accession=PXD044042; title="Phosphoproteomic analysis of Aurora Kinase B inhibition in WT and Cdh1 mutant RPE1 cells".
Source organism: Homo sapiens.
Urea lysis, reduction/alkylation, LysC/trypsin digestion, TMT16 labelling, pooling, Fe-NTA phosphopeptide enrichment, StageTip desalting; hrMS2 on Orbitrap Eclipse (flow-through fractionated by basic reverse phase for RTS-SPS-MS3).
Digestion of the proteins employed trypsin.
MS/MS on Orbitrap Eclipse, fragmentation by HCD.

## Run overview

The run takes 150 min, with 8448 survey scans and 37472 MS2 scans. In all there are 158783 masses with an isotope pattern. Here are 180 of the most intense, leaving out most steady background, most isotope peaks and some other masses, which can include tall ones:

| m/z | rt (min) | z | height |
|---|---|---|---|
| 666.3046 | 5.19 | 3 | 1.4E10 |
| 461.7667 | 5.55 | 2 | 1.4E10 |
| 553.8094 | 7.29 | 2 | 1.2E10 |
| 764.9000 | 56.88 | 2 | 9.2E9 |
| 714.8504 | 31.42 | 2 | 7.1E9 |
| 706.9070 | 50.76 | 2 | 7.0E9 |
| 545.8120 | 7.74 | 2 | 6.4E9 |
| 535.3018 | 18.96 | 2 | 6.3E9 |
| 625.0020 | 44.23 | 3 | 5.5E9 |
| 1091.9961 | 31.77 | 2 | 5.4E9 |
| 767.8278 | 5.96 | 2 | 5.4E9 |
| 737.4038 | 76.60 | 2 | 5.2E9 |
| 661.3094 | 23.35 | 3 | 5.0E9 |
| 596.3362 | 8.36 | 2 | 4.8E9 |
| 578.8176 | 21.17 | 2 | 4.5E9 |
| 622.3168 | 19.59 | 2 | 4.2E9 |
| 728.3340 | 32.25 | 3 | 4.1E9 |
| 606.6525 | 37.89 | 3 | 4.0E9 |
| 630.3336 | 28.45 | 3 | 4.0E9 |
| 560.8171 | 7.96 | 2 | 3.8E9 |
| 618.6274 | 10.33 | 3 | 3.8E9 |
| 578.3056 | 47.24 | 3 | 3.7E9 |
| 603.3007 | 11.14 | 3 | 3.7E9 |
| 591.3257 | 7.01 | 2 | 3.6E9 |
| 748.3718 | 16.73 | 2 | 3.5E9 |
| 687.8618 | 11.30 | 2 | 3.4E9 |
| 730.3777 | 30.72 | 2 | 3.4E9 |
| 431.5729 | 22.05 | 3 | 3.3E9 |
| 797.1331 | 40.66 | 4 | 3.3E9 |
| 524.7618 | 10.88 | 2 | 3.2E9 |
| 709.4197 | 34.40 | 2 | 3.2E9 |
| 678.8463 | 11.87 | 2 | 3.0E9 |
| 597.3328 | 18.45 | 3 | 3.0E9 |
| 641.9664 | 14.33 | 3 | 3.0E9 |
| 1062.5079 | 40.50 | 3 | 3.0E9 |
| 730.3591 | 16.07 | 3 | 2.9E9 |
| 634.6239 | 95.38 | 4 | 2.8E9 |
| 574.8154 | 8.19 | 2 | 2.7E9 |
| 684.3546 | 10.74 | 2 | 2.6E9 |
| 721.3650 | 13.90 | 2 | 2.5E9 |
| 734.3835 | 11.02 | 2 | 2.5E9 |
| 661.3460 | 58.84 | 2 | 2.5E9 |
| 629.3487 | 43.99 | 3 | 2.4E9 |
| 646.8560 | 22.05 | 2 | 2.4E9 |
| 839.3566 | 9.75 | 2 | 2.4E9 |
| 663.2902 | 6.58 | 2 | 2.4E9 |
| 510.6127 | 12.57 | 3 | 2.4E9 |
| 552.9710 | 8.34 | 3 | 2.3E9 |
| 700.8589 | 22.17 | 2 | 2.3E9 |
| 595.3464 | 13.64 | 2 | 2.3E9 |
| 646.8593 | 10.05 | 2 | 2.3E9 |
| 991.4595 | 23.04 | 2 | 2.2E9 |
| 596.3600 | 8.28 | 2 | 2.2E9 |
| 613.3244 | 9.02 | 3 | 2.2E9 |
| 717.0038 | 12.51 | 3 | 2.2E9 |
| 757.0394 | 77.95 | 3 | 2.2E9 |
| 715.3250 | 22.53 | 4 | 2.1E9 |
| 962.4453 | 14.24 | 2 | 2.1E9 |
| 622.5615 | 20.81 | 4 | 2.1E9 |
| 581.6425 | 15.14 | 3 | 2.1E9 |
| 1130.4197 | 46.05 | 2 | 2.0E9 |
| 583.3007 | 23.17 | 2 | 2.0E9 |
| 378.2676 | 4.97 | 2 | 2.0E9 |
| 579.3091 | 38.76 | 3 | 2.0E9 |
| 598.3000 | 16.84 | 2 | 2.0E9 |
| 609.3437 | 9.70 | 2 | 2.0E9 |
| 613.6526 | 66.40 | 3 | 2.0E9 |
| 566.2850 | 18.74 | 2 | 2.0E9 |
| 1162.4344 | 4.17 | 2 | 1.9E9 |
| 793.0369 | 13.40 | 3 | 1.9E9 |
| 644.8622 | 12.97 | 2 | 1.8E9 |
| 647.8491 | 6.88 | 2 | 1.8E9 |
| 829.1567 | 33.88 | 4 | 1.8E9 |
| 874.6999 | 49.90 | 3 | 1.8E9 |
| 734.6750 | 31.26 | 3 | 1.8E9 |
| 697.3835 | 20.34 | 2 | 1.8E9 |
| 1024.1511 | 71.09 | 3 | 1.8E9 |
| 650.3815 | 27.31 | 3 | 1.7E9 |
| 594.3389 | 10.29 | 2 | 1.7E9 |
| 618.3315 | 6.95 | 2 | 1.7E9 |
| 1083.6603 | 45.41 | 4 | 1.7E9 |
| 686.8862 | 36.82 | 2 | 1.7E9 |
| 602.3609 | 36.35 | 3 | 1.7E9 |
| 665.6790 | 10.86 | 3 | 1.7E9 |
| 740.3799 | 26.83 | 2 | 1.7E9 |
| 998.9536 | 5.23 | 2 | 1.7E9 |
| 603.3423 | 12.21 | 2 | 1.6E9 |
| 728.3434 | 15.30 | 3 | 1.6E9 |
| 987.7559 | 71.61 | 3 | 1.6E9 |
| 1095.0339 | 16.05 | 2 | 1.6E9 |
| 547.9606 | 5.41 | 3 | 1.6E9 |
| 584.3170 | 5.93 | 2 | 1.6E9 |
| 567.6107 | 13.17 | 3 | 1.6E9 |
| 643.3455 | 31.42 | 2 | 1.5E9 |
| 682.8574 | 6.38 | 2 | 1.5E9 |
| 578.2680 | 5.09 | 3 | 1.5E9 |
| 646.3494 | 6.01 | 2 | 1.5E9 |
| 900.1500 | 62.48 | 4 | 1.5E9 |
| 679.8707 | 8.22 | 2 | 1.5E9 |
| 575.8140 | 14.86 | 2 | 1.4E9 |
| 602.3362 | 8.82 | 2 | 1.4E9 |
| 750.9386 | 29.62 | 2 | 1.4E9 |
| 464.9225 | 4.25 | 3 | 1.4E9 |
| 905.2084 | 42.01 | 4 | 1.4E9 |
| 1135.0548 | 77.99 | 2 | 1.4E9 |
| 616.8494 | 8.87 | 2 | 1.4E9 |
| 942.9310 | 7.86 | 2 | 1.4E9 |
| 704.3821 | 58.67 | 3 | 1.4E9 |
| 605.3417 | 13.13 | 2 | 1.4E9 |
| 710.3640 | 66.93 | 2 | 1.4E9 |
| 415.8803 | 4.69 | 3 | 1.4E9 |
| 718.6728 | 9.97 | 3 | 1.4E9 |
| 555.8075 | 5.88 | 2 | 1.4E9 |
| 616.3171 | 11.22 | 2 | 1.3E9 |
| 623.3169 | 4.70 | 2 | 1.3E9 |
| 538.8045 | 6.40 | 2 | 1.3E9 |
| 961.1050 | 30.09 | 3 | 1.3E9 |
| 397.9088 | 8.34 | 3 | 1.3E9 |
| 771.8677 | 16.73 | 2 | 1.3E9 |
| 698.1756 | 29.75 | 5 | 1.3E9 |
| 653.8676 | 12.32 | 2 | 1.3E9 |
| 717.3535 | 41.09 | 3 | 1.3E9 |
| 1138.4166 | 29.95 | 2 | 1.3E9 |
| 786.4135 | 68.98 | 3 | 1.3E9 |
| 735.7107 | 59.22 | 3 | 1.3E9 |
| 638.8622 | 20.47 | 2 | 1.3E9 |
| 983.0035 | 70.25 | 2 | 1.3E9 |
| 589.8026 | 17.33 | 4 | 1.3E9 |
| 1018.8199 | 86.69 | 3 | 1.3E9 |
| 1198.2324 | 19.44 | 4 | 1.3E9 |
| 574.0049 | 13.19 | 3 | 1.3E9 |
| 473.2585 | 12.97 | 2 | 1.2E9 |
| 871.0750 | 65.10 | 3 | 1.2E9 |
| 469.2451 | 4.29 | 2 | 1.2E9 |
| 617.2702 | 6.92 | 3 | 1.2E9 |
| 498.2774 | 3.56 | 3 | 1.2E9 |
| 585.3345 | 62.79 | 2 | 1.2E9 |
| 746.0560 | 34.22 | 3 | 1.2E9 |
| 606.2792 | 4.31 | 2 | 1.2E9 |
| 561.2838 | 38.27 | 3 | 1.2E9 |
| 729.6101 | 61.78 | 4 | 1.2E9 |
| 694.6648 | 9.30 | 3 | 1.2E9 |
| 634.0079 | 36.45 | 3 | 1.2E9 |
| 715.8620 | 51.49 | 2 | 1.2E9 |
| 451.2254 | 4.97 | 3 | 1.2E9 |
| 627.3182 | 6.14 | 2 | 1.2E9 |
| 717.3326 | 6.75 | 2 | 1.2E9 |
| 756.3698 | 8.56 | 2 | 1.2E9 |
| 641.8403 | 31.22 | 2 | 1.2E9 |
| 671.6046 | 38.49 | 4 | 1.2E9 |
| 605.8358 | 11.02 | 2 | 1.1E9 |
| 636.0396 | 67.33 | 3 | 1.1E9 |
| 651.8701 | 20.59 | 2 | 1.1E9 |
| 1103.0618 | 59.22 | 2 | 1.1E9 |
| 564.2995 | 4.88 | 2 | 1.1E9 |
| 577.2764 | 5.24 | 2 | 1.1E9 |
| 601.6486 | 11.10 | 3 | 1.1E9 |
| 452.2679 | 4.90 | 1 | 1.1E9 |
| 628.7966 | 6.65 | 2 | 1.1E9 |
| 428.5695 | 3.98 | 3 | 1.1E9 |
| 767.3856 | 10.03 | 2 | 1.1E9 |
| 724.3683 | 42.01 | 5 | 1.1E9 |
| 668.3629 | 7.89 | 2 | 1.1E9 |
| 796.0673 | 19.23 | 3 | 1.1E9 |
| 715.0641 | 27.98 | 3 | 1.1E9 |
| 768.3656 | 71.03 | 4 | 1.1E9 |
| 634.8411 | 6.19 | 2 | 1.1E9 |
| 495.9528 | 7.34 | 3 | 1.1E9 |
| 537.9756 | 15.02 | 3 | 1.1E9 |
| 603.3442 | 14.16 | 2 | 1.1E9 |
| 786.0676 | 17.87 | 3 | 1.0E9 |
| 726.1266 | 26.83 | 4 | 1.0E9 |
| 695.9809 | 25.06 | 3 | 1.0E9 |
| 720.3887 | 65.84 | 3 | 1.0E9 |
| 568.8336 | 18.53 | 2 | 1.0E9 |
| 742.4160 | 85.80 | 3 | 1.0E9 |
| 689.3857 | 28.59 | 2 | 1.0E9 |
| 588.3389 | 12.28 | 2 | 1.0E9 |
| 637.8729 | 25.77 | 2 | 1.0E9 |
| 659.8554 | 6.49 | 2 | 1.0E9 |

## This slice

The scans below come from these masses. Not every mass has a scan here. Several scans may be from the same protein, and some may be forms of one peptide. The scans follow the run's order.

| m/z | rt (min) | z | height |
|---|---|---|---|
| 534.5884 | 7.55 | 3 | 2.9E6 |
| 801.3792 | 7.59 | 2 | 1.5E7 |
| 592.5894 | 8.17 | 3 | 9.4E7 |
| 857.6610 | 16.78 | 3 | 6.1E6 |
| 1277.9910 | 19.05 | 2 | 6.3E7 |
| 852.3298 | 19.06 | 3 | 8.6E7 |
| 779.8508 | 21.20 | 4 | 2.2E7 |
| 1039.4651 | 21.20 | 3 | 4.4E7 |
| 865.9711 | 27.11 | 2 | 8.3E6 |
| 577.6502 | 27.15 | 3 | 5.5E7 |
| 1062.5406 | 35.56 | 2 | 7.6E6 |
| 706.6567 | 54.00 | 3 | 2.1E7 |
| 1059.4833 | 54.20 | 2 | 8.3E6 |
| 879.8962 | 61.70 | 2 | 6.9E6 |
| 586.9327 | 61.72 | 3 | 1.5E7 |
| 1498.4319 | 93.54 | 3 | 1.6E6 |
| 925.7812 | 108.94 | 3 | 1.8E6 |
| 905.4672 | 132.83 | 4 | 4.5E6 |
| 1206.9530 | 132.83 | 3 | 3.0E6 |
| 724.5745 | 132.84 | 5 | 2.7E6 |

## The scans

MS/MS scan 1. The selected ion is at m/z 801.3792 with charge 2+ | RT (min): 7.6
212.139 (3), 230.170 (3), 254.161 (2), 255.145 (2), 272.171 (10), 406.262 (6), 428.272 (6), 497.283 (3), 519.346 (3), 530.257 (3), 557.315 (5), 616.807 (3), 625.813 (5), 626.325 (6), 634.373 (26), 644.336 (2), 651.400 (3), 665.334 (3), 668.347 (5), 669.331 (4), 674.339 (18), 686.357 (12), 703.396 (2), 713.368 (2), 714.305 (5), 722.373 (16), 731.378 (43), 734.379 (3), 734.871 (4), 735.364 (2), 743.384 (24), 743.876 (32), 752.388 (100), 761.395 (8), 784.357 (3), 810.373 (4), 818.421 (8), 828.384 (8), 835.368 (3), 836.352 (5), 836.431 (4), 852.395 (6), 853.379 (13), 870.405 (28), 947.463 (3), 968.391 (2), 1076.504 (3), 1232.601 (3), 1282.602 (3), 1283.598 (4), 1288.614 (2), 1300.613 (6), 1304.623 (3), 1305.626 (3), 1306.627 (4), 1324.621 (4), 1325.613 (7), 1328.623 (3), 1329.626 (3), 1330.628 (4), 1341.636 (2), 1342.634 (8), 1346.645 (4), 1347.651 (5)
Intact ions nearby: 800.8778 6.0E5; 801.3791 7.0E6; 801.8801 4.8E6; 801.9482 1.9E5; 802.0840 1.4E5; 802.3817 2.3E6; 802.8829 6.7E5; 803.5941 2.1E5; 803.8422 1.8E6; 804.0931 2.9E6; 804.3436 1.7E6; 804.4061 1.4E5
Match: [TMTpro]-TLDS[Phospho]DEERPR
Assignment confidence: 0.99
From: HIRA-interacting protein 3 (HIRIP3, Q9BW71)
Fragment annotation: {"y2-H2O": 254.161, "y2-NH3": 255.145, "y2": 272.171, "b1": 406.262, "y3": 428.272, "b2": 519.346, "y4": 557.315, "b8-H3PO4^2": 616.807, "b3": 634.373, "b9-H3PO4^2": 665.334, "y5-H2O": 668.347, "y5-NH3": 669.331, "y5": 686.357, "b4-H3PO4": 703.396, "precursor-H3PO4^2": 752.388, "y6-NH3": 784.357, "b5-H3PO4": 818.421, "y7-H3PO4": 870.405, "b6-H3PO4": 947.463, "y7": 968.391, "b7-H3PO4": 1076.504, "b8-H3PO4": 1232.601}

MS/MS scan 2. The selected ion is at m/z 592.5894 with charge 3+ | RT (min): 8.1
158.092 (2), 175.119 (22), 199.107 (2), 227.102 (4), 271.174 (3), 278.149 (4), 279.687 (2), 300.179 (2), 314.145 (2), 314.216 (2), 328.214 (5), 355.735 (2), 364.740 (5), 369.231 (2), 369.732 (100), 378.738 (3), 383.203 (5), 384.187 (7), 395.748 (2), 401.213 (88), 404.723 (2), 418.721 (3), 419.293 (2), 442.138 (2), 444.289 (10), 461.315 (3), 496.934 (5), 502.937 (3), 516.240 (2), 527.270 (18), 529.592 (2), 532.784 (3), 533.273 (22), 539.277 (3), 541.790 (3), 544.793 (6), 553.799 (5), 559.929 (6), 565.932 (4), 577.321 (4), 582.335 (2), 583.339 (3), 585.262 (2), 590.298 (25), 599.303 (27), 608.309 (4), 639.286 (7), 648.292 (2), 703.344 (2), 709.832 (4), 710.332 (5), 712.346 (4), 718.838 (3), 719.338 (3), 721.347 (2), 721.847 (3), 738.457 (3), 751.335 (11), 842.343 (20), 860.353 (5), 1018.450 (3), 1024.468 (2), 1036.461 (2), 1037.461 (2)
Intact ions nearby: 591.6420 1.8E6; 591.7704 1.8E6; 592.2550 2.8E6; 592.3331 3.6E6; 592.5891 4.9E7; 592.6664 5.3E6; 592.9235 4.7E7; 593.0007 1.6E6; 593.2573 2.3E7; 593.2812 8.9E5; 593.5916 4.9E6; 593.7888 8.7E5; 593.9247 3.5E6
Match: [TMTpro]-RPPT[Phospho]PC[Carbamidomethyl]S[Phospho]DPER
Assignment confidence: 0.99
From: HIRA-interacting protein 3 (HIRIP3, Q9BW71)
Fragment annotation: {"y1-NH3": 158.092, "y1": 175.119, "internal PE-CO": 199.107, "internal PE": 227.102, "b2-NH3^2": 271.174, "b2^2": 279.687, "b3^2": 328.214, "b4-H3PO4^2": 369.732, "y3-H2O": 383.203, "y3-NH3": 384.187, "y3": 401.213, "b4^2": 418.721, "b1": 461.315, "y4": 516.240, "precursor-H3PO4^3": 559.929, "y5-H3PO4": 585.262, "b8-H3PO4^2": 639.286, "b4-H3PO4": 738.457, "y7-H3PO4": 842.343}

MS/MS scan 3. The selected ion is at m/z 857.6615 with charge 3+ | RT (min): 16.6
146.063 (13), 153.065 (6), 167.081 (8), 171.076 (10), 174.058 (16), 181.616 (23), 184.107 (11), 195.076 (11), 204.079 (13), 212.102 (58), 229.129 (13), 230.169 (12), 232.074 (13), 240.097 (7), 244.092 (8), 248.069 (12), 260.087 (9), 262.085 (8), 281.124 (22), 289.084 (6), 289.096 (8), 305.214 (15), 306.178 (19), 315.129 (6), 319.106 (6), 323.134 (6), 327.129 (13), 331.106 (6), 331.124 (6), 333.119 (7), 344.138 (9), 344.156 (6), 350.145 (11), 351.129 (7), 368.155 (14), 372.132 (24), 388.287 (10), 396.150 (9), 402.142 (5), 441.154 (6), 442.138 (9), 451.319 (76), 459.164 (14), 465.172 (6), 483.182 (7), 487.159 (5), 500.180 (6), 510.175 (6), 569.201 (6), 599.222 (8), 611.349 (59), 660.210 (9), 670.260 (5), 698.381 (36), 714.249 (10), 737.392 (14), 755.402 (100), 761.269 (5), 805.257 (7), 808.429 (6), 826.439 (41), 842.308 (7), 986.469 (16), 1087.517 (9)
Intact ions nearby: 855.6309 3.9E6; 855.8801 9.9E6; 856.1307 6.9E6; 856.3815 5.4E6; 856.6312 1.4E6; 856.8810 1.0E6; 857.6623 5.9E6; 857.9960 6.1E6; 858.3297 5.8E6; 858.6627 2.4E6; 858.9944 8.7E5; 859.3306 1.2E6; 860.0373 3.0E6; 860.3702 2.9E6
Match: [Acetyl]-M[Oxidation]DPNC[Carbamidomethyl]SC[Carbamidomethyl]AAGDSC[Carbamidomethyl]TC[Carbamidomethyl]AGSC[Carbamidomethyl]K[TMTpro]
Assignment confidence: 0.90
From: Metallothionein-2 (MT2A, P02795)
Fragment annotation: {"internal PN-CO": 184.107, "internal C[Carbamidomethyl]A-CO": 204.079, "internal PN": 212.102, "internal C[Carbamidomethyl]A": 232.074, "internal AGD": 244.092, "internal C[Carbamidomethyl]S": 248.069, "internal GDS": 260.087, "internal C[Carbamidomethyl]T": 262.085, "internal C[Carbamidomethyl]AG": 289.096, "tag ion": 305.214, "y2^2": 306.178, "internal AAGD": 315.129, "internal SC[Carbamidomethyl]A": 319.106, "internal DPN": 327.129, "internal AGDS": 331.124, "internal PNC[Carbamidomethyl]": 372.132, "y1": 451.319, "internal PNC[Carbamidomethyl]S": 459.164, "internal DPNC[Carbamidomethyl]": 487.159, "y2": 611.349, "y3": 698.381, "y4-H2O": 737.392, "y4": 755.402, "y5-H2O": 808.429, "y5": 826.439, "y6": 986.469, "y7": 1087.517}

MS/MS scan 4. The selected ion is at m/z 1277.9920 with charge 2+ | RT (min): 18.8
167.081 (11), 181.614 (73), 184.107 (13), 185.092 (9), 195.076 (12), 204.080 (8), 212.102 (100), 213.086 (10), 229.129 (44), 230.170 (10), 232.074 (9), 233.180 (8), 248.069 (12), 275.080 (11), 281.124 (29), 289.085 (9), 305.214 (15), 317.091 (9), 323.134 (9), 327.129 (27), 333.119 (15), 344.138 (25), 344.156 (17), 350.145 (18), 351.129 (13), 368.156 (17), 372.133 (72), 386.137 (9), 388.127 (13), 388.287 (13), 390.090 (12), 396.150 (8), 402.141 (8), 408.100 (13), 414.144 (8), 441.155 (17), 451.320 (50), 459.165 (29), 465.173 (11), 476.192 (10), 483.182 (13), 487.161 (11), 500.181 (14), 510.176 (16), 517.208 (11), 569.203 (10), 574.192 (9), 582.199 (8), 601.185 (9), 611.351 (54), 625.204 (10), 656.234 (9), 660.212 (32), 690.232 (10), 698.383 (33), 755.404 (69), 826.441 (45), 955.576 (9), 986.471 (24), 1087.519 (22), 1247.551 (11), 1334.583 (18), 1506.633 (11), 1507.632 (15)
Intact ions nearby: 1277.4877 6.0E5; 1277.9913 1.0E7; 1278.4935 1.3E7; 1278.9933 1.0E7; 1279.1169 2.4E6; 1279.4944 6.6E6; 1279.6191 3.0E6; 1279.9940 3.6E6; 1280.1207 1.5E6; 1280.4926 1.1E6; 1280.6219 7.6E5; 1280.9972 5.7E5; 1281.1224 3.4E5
Compared with scan 3, the neutral mass is about 15.99 Da lighter. The peaks in common include scan 3's y1, y2, y3, y4, y5, y6 and y7.
Match: [Acetyl]-MDPNC[Carbamidomethyl]SC[Carbamidomethyl]AAGDSC[Carbamidomethyl]TC[Carbamidomethyl]AGSC[Carbamidomethyl]K[TMTpro]
Assignment confidence: 0.99
From: Metallothionein-2 (MT2A, P02795)
Fragment annotation: {"b2": 289.085, "tag ion": 305.214, "internal DPN": 327.129, "internal PNC[Carbamidomethyl]": 372.133, "b3": 386.137, "internal C[Carbamidomethyl]SC[Carbamidomethyl]-H2O": 390.090, "internal C[Carbamidomethyl]SC[Carbamidomethyl]": 408.100, "y1": 451.320, "internal PNC[Carbamidomethyl]S": 459.165, "internal DPNC[Carbamidomethyl]": 487.161, "b4": 500.181, "y2": 611.351, "b5": 660.212, "internal PNC[Carbamidomethyl]SC[Carbamidomethyl]A": 690.232, "y3": 698.383, "y4": 755.404, "y5": 826.441, "y6": 986.471, "y7": 1087.519, "y8": 1247.551, "y9": 1334.583, "y11": 1506.633, "y11 isotope": 1507.632}

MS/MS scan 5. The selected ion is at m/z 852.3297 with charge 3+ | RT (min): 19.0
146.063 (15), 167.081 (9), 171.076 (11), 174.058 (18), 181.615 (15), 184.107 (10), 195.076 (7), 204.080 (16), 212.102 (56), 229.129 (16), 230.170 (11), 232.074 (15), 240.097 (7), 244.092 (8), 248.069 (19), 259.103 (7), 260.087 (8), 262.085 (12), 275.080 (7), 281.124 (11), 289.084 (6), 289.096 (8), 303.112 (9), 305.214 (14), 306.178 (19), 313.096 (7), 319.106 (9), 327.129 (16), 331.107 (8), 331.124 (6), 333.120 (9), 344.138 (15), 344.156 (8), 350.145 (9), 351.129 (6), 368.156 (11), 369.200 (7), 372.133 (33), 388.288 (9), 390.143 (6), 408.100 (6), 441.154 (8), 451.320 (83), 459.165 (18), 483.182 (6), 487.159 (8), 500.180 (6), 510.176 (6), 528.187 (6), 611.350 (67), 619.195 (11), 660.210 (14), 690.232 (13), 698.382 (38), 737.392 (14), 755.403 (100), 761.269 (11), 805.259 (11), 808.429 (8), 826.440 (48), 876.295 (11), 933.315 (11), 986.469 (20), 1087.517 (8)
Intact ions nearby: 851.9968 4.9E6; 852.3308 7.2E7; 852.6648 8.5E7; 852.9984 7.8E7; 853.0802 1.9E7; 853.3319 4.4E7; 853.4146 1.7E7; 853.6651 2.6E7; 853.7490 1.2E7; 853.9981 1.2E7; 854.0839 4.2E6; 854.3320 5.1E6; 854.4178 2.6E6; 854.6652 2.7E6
Same neutral mass as scan 4, in a different charge state and at about the same time. Recurring here: scan 4's b5, y1, y2, y3, y4, y5, y6 and y7.
Match: [Acetyl]-MDPNC[Carbamidomethyl]SC[Carbamidomethyl]AAGDSC[Carbamidomethyl]TC[Carbamidomethyl]AGSC[Carbamidomethyl]K[TMTpro]
Assignment confidence: 0.99
From: Metallothionein-2 (MT2A, P02795)
Fragment annotation: {"a1": 146.063, "b1": 174.058, "internal PN-CO": 184.107, "internal C[Carbamidomethyl]A-CO": 204.080, "internal PN": 212.102, "internal C[Carbamidomethyl]A": 232.074, "internal AGD": 244.092, "internal C[Carbamidomethyl]S": 248.069, "internal GDS": 260.087, "internal C[Carbamidomethyl]T": 262.085, "internal NC[Carbamidomethyl]": 275.080, "b2": 289.084, "internal C[Carbamidomethyl]AG": 289.096, "internal C[Carbamidomethyl]AA": 303.112, "tag ion": 305.214, "y2^2": 306.178, "internal SC[Carbamidomethyl]A": 319.106, "internal DPN": 327.129, "internal AGDS": 331.124, "internal TC[Carbamidomethyl]A": 333.120, "y4-H2O^2": 369.200, "internal PNC[Carbamidomethyl]": 372.133, "internal SC[Carbamidomethyl]AA": 390.143, "internal C[Carbamidomethyl]SC[Carbamidomethyl]": 408.100, "y1": 451.320, "internal PNC[Carbamidomethyl]S": 459.165, "internal DPNC[Carbamidomethyl]": 487.159, "b4": 500.180, "y2": 611.350, "internal PNC[Carbamidomethyl]SC[Carbamidomethyl]": 619.195, "b5": 660.210, "internal PNC[Carbamidomethyl]SC[Carbamidomethyl]A": 690.232, "y3": 698.382, "y4-H2O": 737.392, "y4": 755.403, "y5-H2O": 808.429, "y5": 826.440, "y6": 986.469, "y7": 1087.517}

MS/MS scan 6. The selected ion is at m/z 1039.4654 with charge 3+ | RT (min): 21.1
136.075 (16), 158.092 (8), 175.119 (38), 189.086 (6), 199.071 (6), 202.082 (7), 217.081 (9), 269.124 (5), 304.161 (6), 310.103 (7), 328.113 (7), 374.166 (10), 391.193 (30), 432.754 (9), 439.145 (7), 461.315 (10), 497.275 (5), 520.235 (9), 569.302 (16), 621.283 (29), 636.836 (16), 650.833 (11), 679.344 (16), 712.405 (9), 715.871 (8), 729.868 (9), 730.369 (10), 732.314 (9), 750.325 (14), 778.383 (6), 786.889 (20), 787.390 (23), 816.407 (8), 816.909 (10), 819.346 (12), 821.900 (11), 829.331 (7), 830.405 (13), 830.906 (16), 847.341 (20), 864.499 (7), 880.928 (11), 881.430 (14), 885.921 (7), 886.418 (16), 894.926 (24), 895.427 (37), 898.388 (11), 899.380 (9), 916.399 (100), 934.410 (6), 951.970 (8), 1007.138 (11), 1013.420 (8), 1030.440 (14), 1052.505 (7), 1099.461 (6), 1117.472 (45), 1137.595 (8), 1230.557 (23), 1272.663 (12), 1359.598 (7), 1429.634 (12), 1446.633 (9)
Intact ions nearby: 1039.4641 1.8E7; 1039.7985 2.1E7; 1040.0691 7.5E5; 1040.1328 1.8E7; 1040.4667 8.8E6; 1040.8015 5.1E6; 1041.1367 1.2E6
Match: [TMTpro]-RGPNYTSGYGTNSELSNPS[Phospho]ETESER
Assignment confidence: 0.99
From: RNA-binding protein FXR1 (FXR1, P51114)
Fragment annotation: {"Imm-Y": 136.075, "y1-NH3": 158.092, "y1": 175.119, "internal TS": 189.086, "internal SE-H2O": 199.071, "internal NS": 202.082, "internal SE": 217.081, "internal GPN": 269.124, "y2": 304.161, "y3-NH3": 374.166, "y3": 391.193, "b1": 461.315, "b6^2": 497.275, "y4": 520.235, "b8^2": 569.302, "y5": 621.283, "b9^2": 650.833, "b10^2": 679.344, "b4-NH3": 712.405, "b11^2": 729.868, "b11^2 isotope": 730.369, "y6-H2O": 732.314, "y6": 750.325, "b12-NH3^2": 778.383, "b12^2": 786.889, "b12^2 isotope": 787.390, "y7-H3PO4": 819.346, "b13^2": 830.405, "b13^2 isotope": 830.906, "b14-H2O^2": 885.921, "b14-NH3^2": 886.418, "b14^2": 894.926, "b14^2 isotope": 895.427, "y8-H3PO4": 916.399, "y9-H3PO4": 1030.440, "y10-H3PO4": 1117.472, "b8": 1137.595, "y11-H3PO4": 1230.557, "y12-H3PO4": 1359.598, "y13-H3PO4": 1446.633}

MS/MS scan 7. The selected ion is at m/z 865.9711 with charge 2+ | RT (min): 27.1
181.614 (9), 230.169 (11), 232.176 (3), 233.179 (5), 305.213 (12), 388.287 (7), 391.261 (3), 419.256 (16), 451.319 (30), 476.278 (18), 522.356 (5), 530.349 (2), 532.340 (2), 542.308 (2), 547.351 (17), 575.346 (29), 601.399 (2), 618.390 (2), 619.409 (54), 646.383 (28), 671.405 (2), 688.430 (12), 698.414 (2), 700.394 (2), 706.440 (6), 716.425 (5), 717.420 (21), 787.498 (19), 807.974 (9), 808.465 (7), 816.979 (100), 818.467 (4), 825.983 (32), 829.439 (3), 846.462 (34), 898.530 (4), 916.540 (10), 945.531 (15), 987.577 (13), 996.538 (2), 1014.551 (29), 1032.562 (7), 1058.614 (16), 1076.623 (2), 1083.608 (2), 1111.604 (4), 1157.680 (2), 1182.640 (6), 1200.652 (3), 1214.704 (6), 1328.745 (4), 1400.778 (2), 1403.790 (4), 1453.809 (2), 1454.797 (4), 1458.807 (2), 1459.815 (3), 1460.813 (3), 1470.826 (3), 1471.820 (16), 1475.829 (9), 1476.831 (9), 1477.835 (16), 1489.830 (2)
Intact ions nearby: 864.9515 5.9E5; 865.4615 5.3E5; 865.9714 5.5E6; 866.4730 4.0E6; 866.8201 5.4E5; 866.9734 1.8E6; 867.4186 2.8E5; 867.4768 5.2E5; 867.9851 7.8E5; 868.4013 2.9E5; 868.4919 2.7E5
Match: [TMTpro]-NGVAAEVS[Phospho]PAK[TMTpro]
Assignment confidence: 0.99
From: HIRA-interacting protein 3 (HIRIP3, Q9BW71)
Fragment annotation: {"tag ion": 305.213, "a1": 391.261, "b1": 419.256, "y1": 451.319, "b2": 476.278, "y2": 522.356, "a3": 547.351, "b3": 575.346, "y3-H2O": 601.399, "a4": 618.390, "y3": 619.409, "b4": 646.383, "y4-H3PO4": 688.430, "b5-NH3": 700.394, "b5": 717.420, "y5-H3PO4": 787.498, "precursor-H3PO4^2": 816.979, "a6": 818.467, "b6-NH3": 829.439, "b6": 846.462, "y6-H3PO4": 916.540, "b7": 945.531, "y7-H3PO4": 987.577, "b8-H3PO4": 1014.551, "y8-H3PO4": 1058.614, "b9-H3PO4": 1111.604, "y9-H3PO4": 1157.680, "b10-H3PO4": 1182.640, "y10-H3PO4": 1214.704}

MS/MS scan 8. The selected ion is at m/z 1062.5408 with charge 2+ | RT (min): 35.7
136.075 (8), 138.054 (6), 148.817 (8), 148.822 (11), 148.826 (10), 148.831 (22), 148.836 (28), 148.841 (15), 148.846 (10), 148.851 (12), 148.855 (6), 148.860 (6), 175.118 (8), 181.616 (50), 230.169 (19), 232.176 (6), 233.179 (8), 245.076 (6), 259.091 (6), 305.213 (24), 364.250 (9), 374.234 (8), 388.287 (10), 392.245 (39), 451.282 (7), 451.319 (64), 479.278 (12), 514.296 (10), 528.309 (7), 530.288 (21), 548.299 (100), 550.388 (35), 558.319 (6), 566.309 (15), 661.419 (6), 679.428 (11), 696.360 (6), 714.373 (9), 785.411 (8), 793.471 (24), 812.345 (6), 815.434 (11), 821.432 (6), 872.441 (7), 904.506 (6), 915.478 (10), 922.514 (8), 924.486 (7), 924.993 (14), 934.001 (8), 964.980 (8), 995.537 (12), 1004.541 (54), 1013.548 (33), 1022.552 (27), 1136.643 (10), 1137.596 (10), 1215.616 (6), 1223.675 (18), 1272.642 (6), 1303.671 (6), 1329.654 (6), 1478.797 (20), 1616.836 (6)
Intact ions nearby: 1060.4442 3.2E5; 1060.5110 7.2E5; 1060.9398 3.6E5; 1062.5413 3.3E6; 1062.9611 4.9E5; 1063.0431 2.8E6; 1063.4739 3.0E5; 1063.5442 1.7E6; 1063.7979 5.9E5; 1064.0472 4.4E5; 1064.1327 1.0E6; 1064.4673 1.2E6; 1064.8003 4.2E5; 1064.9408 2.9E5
Match: [TMTpro]-SSS[Phospho]PSASLTENEVK[TMTpro]
Assignment confidence: 0.90
Other contenders: [TMTpro]-SSSPS[Phospho]ASLTENEVK[TMTpro] 0.10
From: Isoform 5 of Histone-lysine N-methyltransferase NSD2 (NSD2, O96028-5)
Fragment annotation, taking the likeliest candidate: {"tag ion": 305.213, "a1": 364.250, "b1": 392.245, "a2": 451.282, "y1": 451.319, "b2": 479.278, "b3-H3PO4": 548.299, "y2": 550.388, "y3-H2O": 661.419, "y3": 679.428, "y4": 793.471, "b5-H2O": 812.345, "y5-H2O": 904.506, "y5": 922.514, "precursor-H3PO4^2": 1013.548, "y7": 1136.643, "y8": 1223.675, "y11": 1478.797}

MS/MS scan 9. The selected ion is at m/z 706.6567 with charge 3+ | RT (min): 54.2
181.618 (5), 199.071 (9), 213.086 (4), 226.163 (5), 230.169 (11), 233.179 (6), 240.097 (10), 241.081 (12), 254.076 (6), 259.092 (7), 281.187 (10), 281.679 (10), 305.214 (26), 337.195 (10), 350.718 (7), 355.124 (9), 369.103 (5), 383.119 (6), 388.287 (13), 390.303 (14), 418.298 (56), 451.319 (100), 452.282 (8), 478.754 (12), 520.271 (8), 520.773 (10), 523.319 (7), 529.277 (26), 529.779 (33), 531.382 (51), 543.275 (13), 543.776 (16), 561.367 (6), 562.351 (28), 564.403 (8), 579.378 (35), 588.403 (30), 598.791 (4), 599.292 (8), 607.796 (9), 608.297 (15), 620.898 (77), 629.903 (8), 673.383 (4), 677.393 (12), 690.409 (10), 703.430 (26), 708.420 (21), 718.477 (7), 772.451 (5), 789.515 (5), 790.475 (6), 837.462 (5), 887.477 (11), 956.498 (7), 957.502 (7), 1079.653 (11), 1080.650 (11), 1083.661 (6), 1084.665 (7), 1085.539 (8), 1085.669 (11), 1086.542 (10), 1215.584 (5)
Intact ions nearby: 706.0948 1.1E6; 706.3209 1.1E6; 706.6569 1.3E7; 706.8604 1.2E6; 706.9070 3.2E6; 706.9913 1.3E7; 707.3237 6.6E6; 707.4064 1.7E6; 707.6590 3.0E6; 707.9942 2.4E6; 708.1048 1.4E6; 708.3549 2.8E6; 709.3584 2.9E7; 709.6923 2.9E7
Match: [TMTpro]-LLGDS[Phospho]DS[Phospho]EEEQK[TMTpro]
Assignment confidence: 0.99
From: HIRA-interacting protein 3 (HIRIP3, Q9BW71)
Fragment annotation: {"y1^2": 226.163, "internal EE-H2O": 241.081, "internal EE": 259.092, "y2-NH3^2": 281.679, "tag ion": 305.214, "a1": 390.303, "b1": 418.298, "y1": 451.319, "b2": 531.382, "y2-H2O": 561.367, "y2-NH3": 562.351, "y2": 579.378, "b3": 588.403, "y3-H2O": 690.409, "b4": 703.430, "y3": 708.420, "b5-H3PO4": 772.451, "y4": 837.462, "b6-H3PO4": 887.477}

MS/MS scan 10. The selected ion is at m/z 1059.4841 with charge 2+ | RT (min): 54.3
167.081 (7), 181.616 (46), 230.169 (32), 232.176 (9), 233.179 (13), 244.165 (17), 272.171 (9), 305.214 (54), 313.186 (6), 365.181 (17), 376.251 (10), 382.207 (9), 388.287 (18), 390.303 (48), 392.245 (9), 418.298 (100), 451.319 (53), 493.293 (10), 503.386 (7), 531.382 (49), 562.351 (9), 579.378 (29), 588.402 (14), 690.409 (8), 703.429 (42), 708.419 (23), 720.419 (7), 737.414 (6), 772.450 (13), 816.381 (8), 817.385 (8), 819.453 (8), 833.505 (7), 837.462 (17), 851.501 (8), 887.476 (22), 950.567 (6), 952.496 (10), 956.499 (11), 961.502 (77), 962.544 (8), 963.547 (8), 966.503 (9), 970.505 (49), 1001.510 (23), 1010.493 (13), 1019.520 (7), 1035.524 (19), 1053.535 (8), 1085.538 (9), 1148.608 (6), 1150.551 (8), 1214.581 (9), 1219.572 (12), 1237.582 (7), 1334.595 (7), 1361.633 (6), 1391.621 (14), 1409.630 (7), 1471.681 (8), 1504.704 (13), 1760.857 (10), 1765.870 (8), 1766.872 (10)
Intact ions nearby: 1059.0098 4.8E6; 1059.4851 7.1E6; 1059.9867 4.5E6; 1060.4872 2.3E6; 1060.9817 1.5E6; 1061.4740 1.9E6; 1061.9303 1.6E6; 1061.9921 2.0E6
The same neutral mass as scan 9, in a different charge state and at about the same time. The peaks in common include that scan's b1, b2, b3, b4, y1, y2, y3 and y4.
Match: [TMTpro]-LLGDS[Phospho]DS[Phospho]EEEQK[TMTpro]
Assignment confidence: 0.99
From: HIRA-interacting protein 3 (HIRIP3, Q9BW71)
Fragment annotation: {"tag ion": 305.214, "a1": 390.303, "b1": 418.298, "y1": 451.319, "a2": 503.386, "b2": 531.382, "y2-NH3": 562.351, "y2": 579.378, "b3": 588.402, "y3-H2O": 690.409, "b4": 703.429, "y3": 708.419, "b5-H3PO4": 772.450, "y4-H2O": 819.453, "y4": 837.462, "b6-H3PO4": 887.476, "y5": 966.503, "precursor-H3PO4^2": 1010.493, "y6-H3PO4": 1035.524, "y7-H3PO4": 1150.551}

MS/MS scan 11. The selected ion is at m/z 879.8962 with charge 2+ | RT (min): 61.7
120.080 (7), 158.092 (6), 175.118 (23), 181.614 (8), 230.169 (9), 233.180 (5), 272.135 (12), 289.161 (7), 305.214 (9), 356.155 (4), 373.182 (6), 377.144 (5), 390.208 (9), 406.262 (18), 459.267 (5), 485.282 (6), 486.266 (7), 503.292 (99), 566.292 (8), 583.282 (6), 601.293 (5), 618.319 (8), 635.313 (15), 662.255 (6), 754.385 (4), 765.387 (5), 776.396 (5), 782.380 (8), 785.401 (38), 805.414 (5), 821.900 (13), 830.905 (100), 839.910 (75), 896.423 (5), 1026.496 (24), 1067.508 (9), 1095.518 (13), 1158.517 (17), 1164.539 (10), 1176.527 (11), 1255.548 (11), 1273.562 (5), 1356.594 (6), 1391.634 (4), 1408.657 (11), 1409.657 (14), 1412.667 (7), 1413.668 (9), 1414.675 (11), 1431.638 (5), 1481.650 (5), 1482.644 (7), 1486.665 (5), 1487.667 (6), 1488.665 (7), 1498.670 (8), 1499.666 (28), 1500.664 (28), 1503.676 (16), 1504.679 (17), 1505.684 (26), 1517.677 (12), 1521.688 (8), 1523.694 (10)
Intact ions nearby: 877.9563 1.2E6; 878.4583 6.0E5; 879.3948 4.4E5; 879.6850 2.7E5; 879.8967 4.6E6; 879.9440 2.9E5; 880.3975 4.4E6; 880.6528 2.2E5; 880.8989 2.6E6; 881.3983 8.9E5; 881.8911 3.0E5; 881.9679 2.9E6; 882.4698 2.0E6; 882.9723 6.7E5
Match: [TMTpro]-TC[Carbamidomethyl]S[Phospho]FGGFDLTNR
Assignment confidence: 0.99
From: SAM and SH3 domain-containing protein 1 (SASH1, O94885)
Fragment annotation: {"Imm-F": 120.080, "y1-NH3": 158.092, "y1": 175.118, "y2-NH3": 272.135, "y2": 289.161, "tag ion": 305.214, "y3-NH3": 373.182, "internal GGFD": 377.144, "y3": 390.208, "b1": 406.262, "y4-H2O": 485.282, "y4-NH3": 486.266, "y4": 503.292, "b2": 566.292, "y5-NH3": 601.293, "y5": 618.319, "b3-H3PO4": 635.313, "y6": 765.387, "b4-H3PO4": 782.380, "precursor-H3PO4^2": 830.905, "b6-H3PO4": 896.423, "y9": 1026.496, "y10-H3PO4": 1095.518, "b8-H3PO4": 1158.517, "y11-H3PO4": 1255.548}

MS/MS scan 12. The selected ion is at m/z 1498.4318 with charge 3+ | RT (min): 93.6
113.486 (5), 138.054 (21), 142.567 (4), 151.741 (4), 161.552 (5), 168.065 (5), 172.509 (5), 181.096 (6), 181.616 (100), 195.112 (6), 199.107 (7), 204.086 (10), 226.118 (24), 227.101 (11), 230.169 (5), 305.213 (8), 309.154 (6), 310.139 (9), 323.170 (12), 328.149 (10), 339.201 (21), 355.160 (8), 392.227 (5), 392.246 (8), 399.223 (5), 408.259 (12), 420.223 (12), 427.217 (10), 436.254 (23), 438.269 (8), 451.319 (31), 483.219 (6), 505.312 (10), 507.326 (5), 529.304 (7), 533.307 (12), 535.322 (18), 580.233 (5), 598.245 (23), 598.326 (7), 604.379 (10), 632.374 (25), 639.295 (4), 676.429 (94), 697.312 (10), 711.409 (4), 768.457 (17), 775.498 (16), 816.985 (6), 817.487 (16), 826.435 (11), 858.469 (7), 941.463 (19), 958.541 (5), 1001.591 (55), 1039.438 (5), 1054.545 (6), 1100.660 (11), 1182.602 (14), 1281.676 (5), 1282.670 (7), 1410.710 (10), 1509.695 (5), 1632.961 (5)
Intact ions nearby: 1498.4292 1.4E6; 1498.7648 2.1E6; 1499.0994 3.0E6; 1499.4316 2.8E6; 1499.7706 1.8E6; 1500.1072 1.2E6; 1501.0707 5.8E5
Match: [TMTpro]-SHS[Phospho]LDDLQVEPGAEQDVPTEVTEPPPQIVPEVPQK[TMTpro]
Assignment confidence: 0.99
From: SAM and SH3 domain-containing protein 1 (SASH1, O94885)
Fragment annotation: {"internal PGA": 226.118, "tag ion": 305.213, "internal PTE-H2O": 310.139, "internal PPQ": 323.170, "internal PTE": 328.149, "internal PQI": 339.201, "internal EPGA": 355.160, "b1": 392.246, "internal PPPQ": 420.223, "internal VPTE": 427.217, "internal PPQI": 436.254, "internal PQIV": 438.269, "y1": 451.319, "internal PGAEQ": 483.219, "b2": 529.304, "internal PPPQI": 533.307, "internal PPQIV": 535.322, "internal PGAEQD": 598.245, "b3-H3PO4": 598.326, "internal PPPQIV": 632.374, "y3": 676.429, "b4-H3PO4": 711.409, "y11^2": 768.457, "y4": 775.498, "y12^2": 816.985, "b5-H3PO4": 826.435, "b6-H3PO4": 941.463, "y6": 1001.591, "b6": 1039.438, "b7-H3PO4": 1054.545, "y7": 1100.660, "b8-H3PO4": 1182.602, "b9-H3PO4": 1281.676, "b9-H3PO4 isotope": 1282.670, "b10-H3PO4": 1410.710, "y12": 1632.961}

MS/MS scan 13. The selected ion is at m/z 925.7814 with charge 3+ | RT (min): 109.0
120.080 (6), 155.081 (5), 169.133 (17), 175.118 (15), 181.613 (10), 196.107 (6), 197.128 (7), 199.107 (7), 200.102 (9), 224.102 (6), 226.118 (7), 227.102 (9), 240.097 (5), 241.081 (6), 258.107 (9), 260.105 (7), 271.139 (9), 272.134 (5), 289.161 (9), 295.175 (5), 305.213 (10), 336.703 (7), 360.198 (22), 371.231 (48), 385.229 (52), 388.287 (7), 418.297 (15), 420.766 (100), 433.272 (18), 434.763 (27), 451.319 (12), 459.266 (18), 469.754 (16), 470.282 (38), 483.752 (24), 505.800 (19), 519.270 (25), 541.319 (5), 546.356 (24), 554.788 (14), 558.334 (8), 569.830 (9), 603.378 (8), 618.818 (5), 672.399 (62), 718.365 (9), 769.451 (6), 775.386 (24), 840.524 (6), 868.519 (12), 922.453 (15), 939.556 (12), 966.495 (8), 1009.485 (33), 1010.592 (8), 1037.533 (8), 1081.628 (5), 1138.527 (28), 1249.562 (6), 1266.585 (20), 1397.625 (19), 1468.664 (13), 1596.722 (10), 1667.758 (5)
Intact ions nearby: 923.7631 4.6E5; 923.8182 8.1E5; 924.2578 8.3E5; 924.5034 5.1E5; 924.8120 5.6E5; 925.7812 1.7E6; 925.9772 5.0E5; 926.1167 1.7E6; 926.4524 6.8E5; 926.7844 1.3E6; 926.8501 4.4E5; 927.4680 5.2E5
Match: [TMTpro]-GALGS[Phospho]PVAAAGAAMQESFGC[Carbamidomethyl]VVANR
Assignment confidence: 0.99
From: Intracellular hyaluronan-binding protein 4 (HABP4, Q5JVS0)
Fragment annotation: {"Imm-F": 120.080, "internal PV-CO": 169.133, "y1": 175.118, "internal PV": 197.128, "internal AAG": 200.102, "internal QE-H2O": 240.097, "internal QE": 258.107, "internal MQ": 260.105, "internal AAAG": 271.139, "y2-NH3": 272.134, "y2": 289.161, "tag ion": 305.213, "y3": 360.198, "b2": 433.272, "y4": 459.266, "b3": 546.356, "y5": 558.334, "b4": 603.378, "b5-H3PO4": 672.399, "y6": 718.365, "b6-H3PO4": 769.451, "y7": 775.386, "b7-H3PO4": 868.519, "y8": 922.453, "b8-H3PO4": 939.556, "b7": 966.495, "y9": 1009.485, "b9-H3PO4": 1010.592, "b8": 1037.533, "b10-H3PO4": 1081.628, "y10": 1138.527, "y11-NH3": 1249.562, "y11": 1266.585, "y12": 1397.625, "y13": 1468.664, "y15": 1596.722, "y16": 1667.758}

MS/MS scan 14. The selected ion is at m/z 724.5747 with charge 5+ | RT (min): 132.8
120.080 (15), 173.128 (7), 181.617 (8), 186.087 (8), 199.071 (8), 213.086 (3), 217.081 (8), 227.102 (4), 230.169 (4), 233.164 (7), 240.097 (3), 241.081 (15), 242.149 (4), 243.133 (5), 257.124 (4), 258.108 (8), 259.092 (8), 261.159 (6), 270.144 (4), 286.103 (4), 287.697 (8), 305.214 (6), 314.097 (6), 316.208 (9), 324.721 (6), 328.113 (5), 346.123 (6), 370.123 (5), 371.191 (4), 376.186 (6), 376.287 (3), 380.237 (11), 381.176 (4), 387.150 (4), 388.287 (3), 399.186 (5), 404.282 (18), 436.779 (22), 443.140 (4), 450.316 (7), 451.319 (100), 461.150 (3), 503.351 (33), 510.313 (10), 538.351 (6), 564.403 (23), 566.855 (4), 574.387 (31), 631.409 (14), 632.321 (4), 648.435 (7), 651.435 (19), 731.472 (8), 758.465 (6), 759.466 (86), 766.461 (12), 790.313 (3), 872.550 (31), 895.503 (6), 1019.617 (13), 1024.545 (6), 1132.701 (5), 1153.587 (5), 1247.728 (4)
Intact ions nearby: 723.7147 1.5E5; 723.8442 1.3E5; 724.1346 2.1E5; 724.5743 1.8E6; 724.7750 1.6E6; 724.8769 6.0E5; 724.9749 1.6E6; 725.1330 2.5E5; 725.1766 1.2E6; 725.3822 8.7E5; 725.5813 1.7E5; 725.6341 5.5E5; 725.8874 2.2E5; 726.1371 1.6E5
Match: [TMTpro]-VVAGQIFLDSEESELESSIQEEEDSLK[TMTpro]
Assignment confidence: 0.99
From: Protein sel-1 homolog 1 (SEL1L, Q9UBV2)
Fragment annotation: {"Imm-F": 120.080, "internal GQ": 186.087, "internal SE-H2O": 199.071, "internal SE": 217.081, "internal IF-CO": 233.164, "internal QE-H2O": 240.097, "internal EE-H2O": 241.081, "internal QI": 242.149, "internal EL": 243.133, "internal AGQ": 257.124, "internal QE": 258.108, "internal EE": 259.092, "internal IF": 261.159, "tag ion": 305.214, "internal SEE-H2O": 328.113, "internal SEE": 346.123, "internal IQE": 371.191, "internal FLD": 376.186, "a1": 376.287, "internal QEE": 387.150, "b1": 404.282, "y1": 451.319, "internal DSEE": 461.150, "b2": 503.351, "y2": 564.403, "b3": 574.387, "b4": 631.409, "y8-H2O^2": 632.321, "y3": 651.435, "a5": 731.472, "b5": 759.466, "y4": 766.461, "b6": 872.550, "y5": 895.503, "b7": 1019.617, "y6": 1024.545, "b8": 1132.701, "y7": 1153.587, "b9": 1247.728}

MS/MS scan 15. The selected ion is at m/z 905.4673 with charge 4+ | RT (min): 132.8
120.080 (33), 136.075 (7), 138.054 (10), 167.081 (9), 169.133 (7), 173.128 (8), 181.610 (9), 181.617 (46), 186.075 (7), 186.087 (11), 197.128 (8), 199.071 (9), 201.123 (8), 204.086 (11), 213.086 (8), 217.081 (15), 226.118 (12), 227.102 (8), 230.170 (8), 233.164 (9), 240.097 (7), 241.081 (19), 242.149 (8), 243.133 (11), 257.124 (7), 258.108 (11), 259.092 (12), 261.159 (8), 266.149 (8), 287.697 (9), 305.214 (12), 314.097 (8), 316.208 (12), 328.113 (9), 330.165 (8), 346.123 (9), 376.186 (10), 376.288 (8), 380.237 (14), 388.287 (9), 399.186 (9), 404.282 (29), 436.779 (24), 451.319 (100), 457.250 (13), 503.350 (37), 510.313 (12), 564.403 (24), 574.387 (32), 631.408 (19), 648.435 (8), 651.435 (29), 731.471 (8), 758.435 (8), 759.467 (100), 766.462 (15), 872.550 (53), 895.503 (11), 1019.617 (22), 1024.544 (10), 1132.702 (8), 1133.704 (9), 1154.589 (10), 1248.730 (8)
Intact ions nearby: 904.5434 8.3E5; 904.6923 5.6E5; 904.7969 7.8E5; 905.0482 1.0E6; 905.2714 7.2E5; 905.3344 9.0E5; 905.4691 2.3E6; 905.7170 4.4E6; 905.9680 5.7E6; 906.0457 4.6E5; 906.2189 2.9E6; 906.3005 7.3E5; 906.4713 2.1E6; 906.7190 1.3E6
Same neutral mass as scan 14, in a different charge state and at about the same time. Shared peaks include scan 14's b7, b8, y1, y2, y3, y4, y5 and y6.
Match: [TMTpro]-VVAGQIFLDSEESELESSIQEEEDSLK[TMTpro]
Assignment confidence: 0.99
From: Protein sel-1 homolog 1 (SEL1L, Q9UBV2)
Fragment annotation: {"Imm-F": 120.080, "internal SI-CO": 173.128, "internal GQ": 186.087, "internal SE-H2O": 199.071, "internal SI": 201.123, "internal SE": 217.081, "internal IF-CO": 233.164, "internal QE-H2O": 240.097, "internal EE-H2O": 241.081, "internal QI": 242.149, "internal EL": 243.133, "internal AGQ": 257.124, "internal QE": 258.108, "internal EE": 259.092, "internal IF": 261.159, "tag ion": 305.214, "internal SEE-H2O": 328.113, "internal SEL": 330.165, "internal SEE": 346.123, "internal FLD": 376.186, "a1": 376.288, "b1": 404.282, "y1": 451.319, "b2": 503.350, "y2": 564.403, "b3": 574.387, "b4": 631.408, "y3": 651.435, "a5": 731.471, "b5": 759.467, "y4": 766.462, "b6": 872.550, "y5": 895.503, "b7": 1019.617, "y6": 1024.544, "b8": 1132.702, "b8 isotope": 1133.704}

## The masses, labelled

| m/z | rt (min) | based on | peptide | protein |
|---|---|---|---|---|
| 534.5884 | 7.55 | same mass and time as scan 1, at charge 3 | [TMTpro]-TLDS[Phospho]DEERPR | HIRIP3 |
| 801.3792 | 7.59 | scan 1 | [TMTpro]-TLDS[Phospho]DEERPR | HIRIP3 |
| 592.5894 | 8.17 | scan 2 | [TMTpro]-RPPT[Phospho]PC[Carbamidomethyl]S[Phospho]DPER | HIRIP3 |
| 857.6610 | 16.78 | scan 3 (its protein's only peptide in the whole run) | [Acetyl]-M[Oxidation]DPNC[Carbamidomethyl]SC[Carbamidomethyl]AAGDSC[Carbamidomethyl]TC[Carbamidomethyl]AGSC[Carbamidomethyl]K[TMTpro] | MT2A (rests on one peptide) |
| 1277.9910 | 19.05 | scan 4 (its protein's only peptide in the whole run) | [Acetyl]-MDPNC[Carbamidomethyl]SC[Carbamidomethyl]AAGDSC[Carbamidomethyl]TC[Carbamidomethyl]AGSC[Carbamidomethyl]K[TMTpro] | MT2A (rests on one peptide) |
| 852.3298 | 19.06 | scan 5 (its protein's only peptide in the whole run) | [Acetyl]-MDPNC[Carbamidomethyl]SC[Carbamidomethyl]AAGDSC[Carbamidomethyl]TC[Carbamidomethyl]AGSC[Carbamidomethyl]K[TMTpro] | MT2A (rests on one peptide) |
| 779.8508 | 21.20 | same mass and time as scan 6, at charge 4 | [TMTpro]-RGPNYTSGYGTNSELSNPS[Phospho]ETESER | FXR1 |
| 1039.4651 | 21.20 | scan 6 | [TMTpro]-RGPNYTSGYGTNSELSNPS[Phospho]ETESER | FXR1 |
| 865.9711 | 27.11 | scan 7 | [TMTpro]-NGVAAEVS[Phospho]PAK[TMTpro] | HIRIP3 |
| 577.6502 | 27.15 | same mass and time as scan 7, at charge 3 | [TMTpro]-NGVAAEVS[Phospho]PAK[TMTpro] | HIRIP3 |
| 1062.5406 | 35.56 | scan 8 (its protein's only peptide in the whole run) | [TMTpro]-SSS[Phospho]PSASLTENEVK[TMTpro] (site uncertain) | NSD2 (rests on one peptide) |
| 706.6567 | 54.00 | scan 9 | [TMTpro]-LLGDS[Phospho]DS[Phospho]EEEQK[TMTpro] | HIRIP3 |
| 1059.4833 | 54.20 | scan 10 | [TMTpro]-LLGDS[Phospho]DS[Phospho]EEEQK[TMTpro] | HIRIP3 |
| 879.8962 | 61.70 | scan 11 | [TMTpro]-TC[Carbamidomethyl]S[Phospho]FGGFDLTNR | SASH1 |
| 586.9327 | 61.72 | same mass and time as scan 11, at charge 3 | [TMTpro]-TC[Carbamidomethyl]S[Phospho]FGGFDLTNR | SASH1 |
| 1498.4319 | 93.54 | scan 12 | [TMTpro]-SHS[Phospho]LDDLQVEPGAEQDVPTEVTEPPPQIVPEVPQK[TMTpro] | SASH1 |
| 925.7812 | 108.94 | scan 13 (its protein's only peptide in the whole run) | [TMTpro]-GALGS[Phospho]PVAAAGAAMQESFGC[Carbamidomethyl]VVANR | HABP4 (rests on one peptide) |
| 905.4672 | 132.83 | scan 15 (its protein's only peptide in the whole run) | [TMTpro]-VVAGQIFLDSEESELESSIQEEEDSLK[TMTpro] | SEL1L (rests on one peptide) |
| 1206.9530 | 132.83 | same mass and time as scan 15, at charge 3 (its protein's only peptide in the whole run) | [TMTpro]-VVAGQIFLDSEESELESSIQEEEDSLK[TMTpro] | SEL1L (rests on one peptide) |
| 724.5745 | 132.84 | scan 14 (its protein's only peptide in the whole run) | [TMTpro]-VVAGQIFLDSEESELESSIQEEEDSLK[TMTpro] | SEL1L (rests on one peptide) |

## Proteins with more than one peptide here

- Scans 1, 2, 7, 9 and 10: 4 peptides of HIRA-interacting protein 3 (HIRIP3, Q9BW71). These scans cover residues 81-91, 118-128, 285-296 and 527-536 of its 556 residues.
- Scans 11 and 12: 2 peptides of SAM and SH3 domain-containing protein 1 (SASH1, O94885). These scans cover residues 405-416 and 837-871 of its 1247 residues.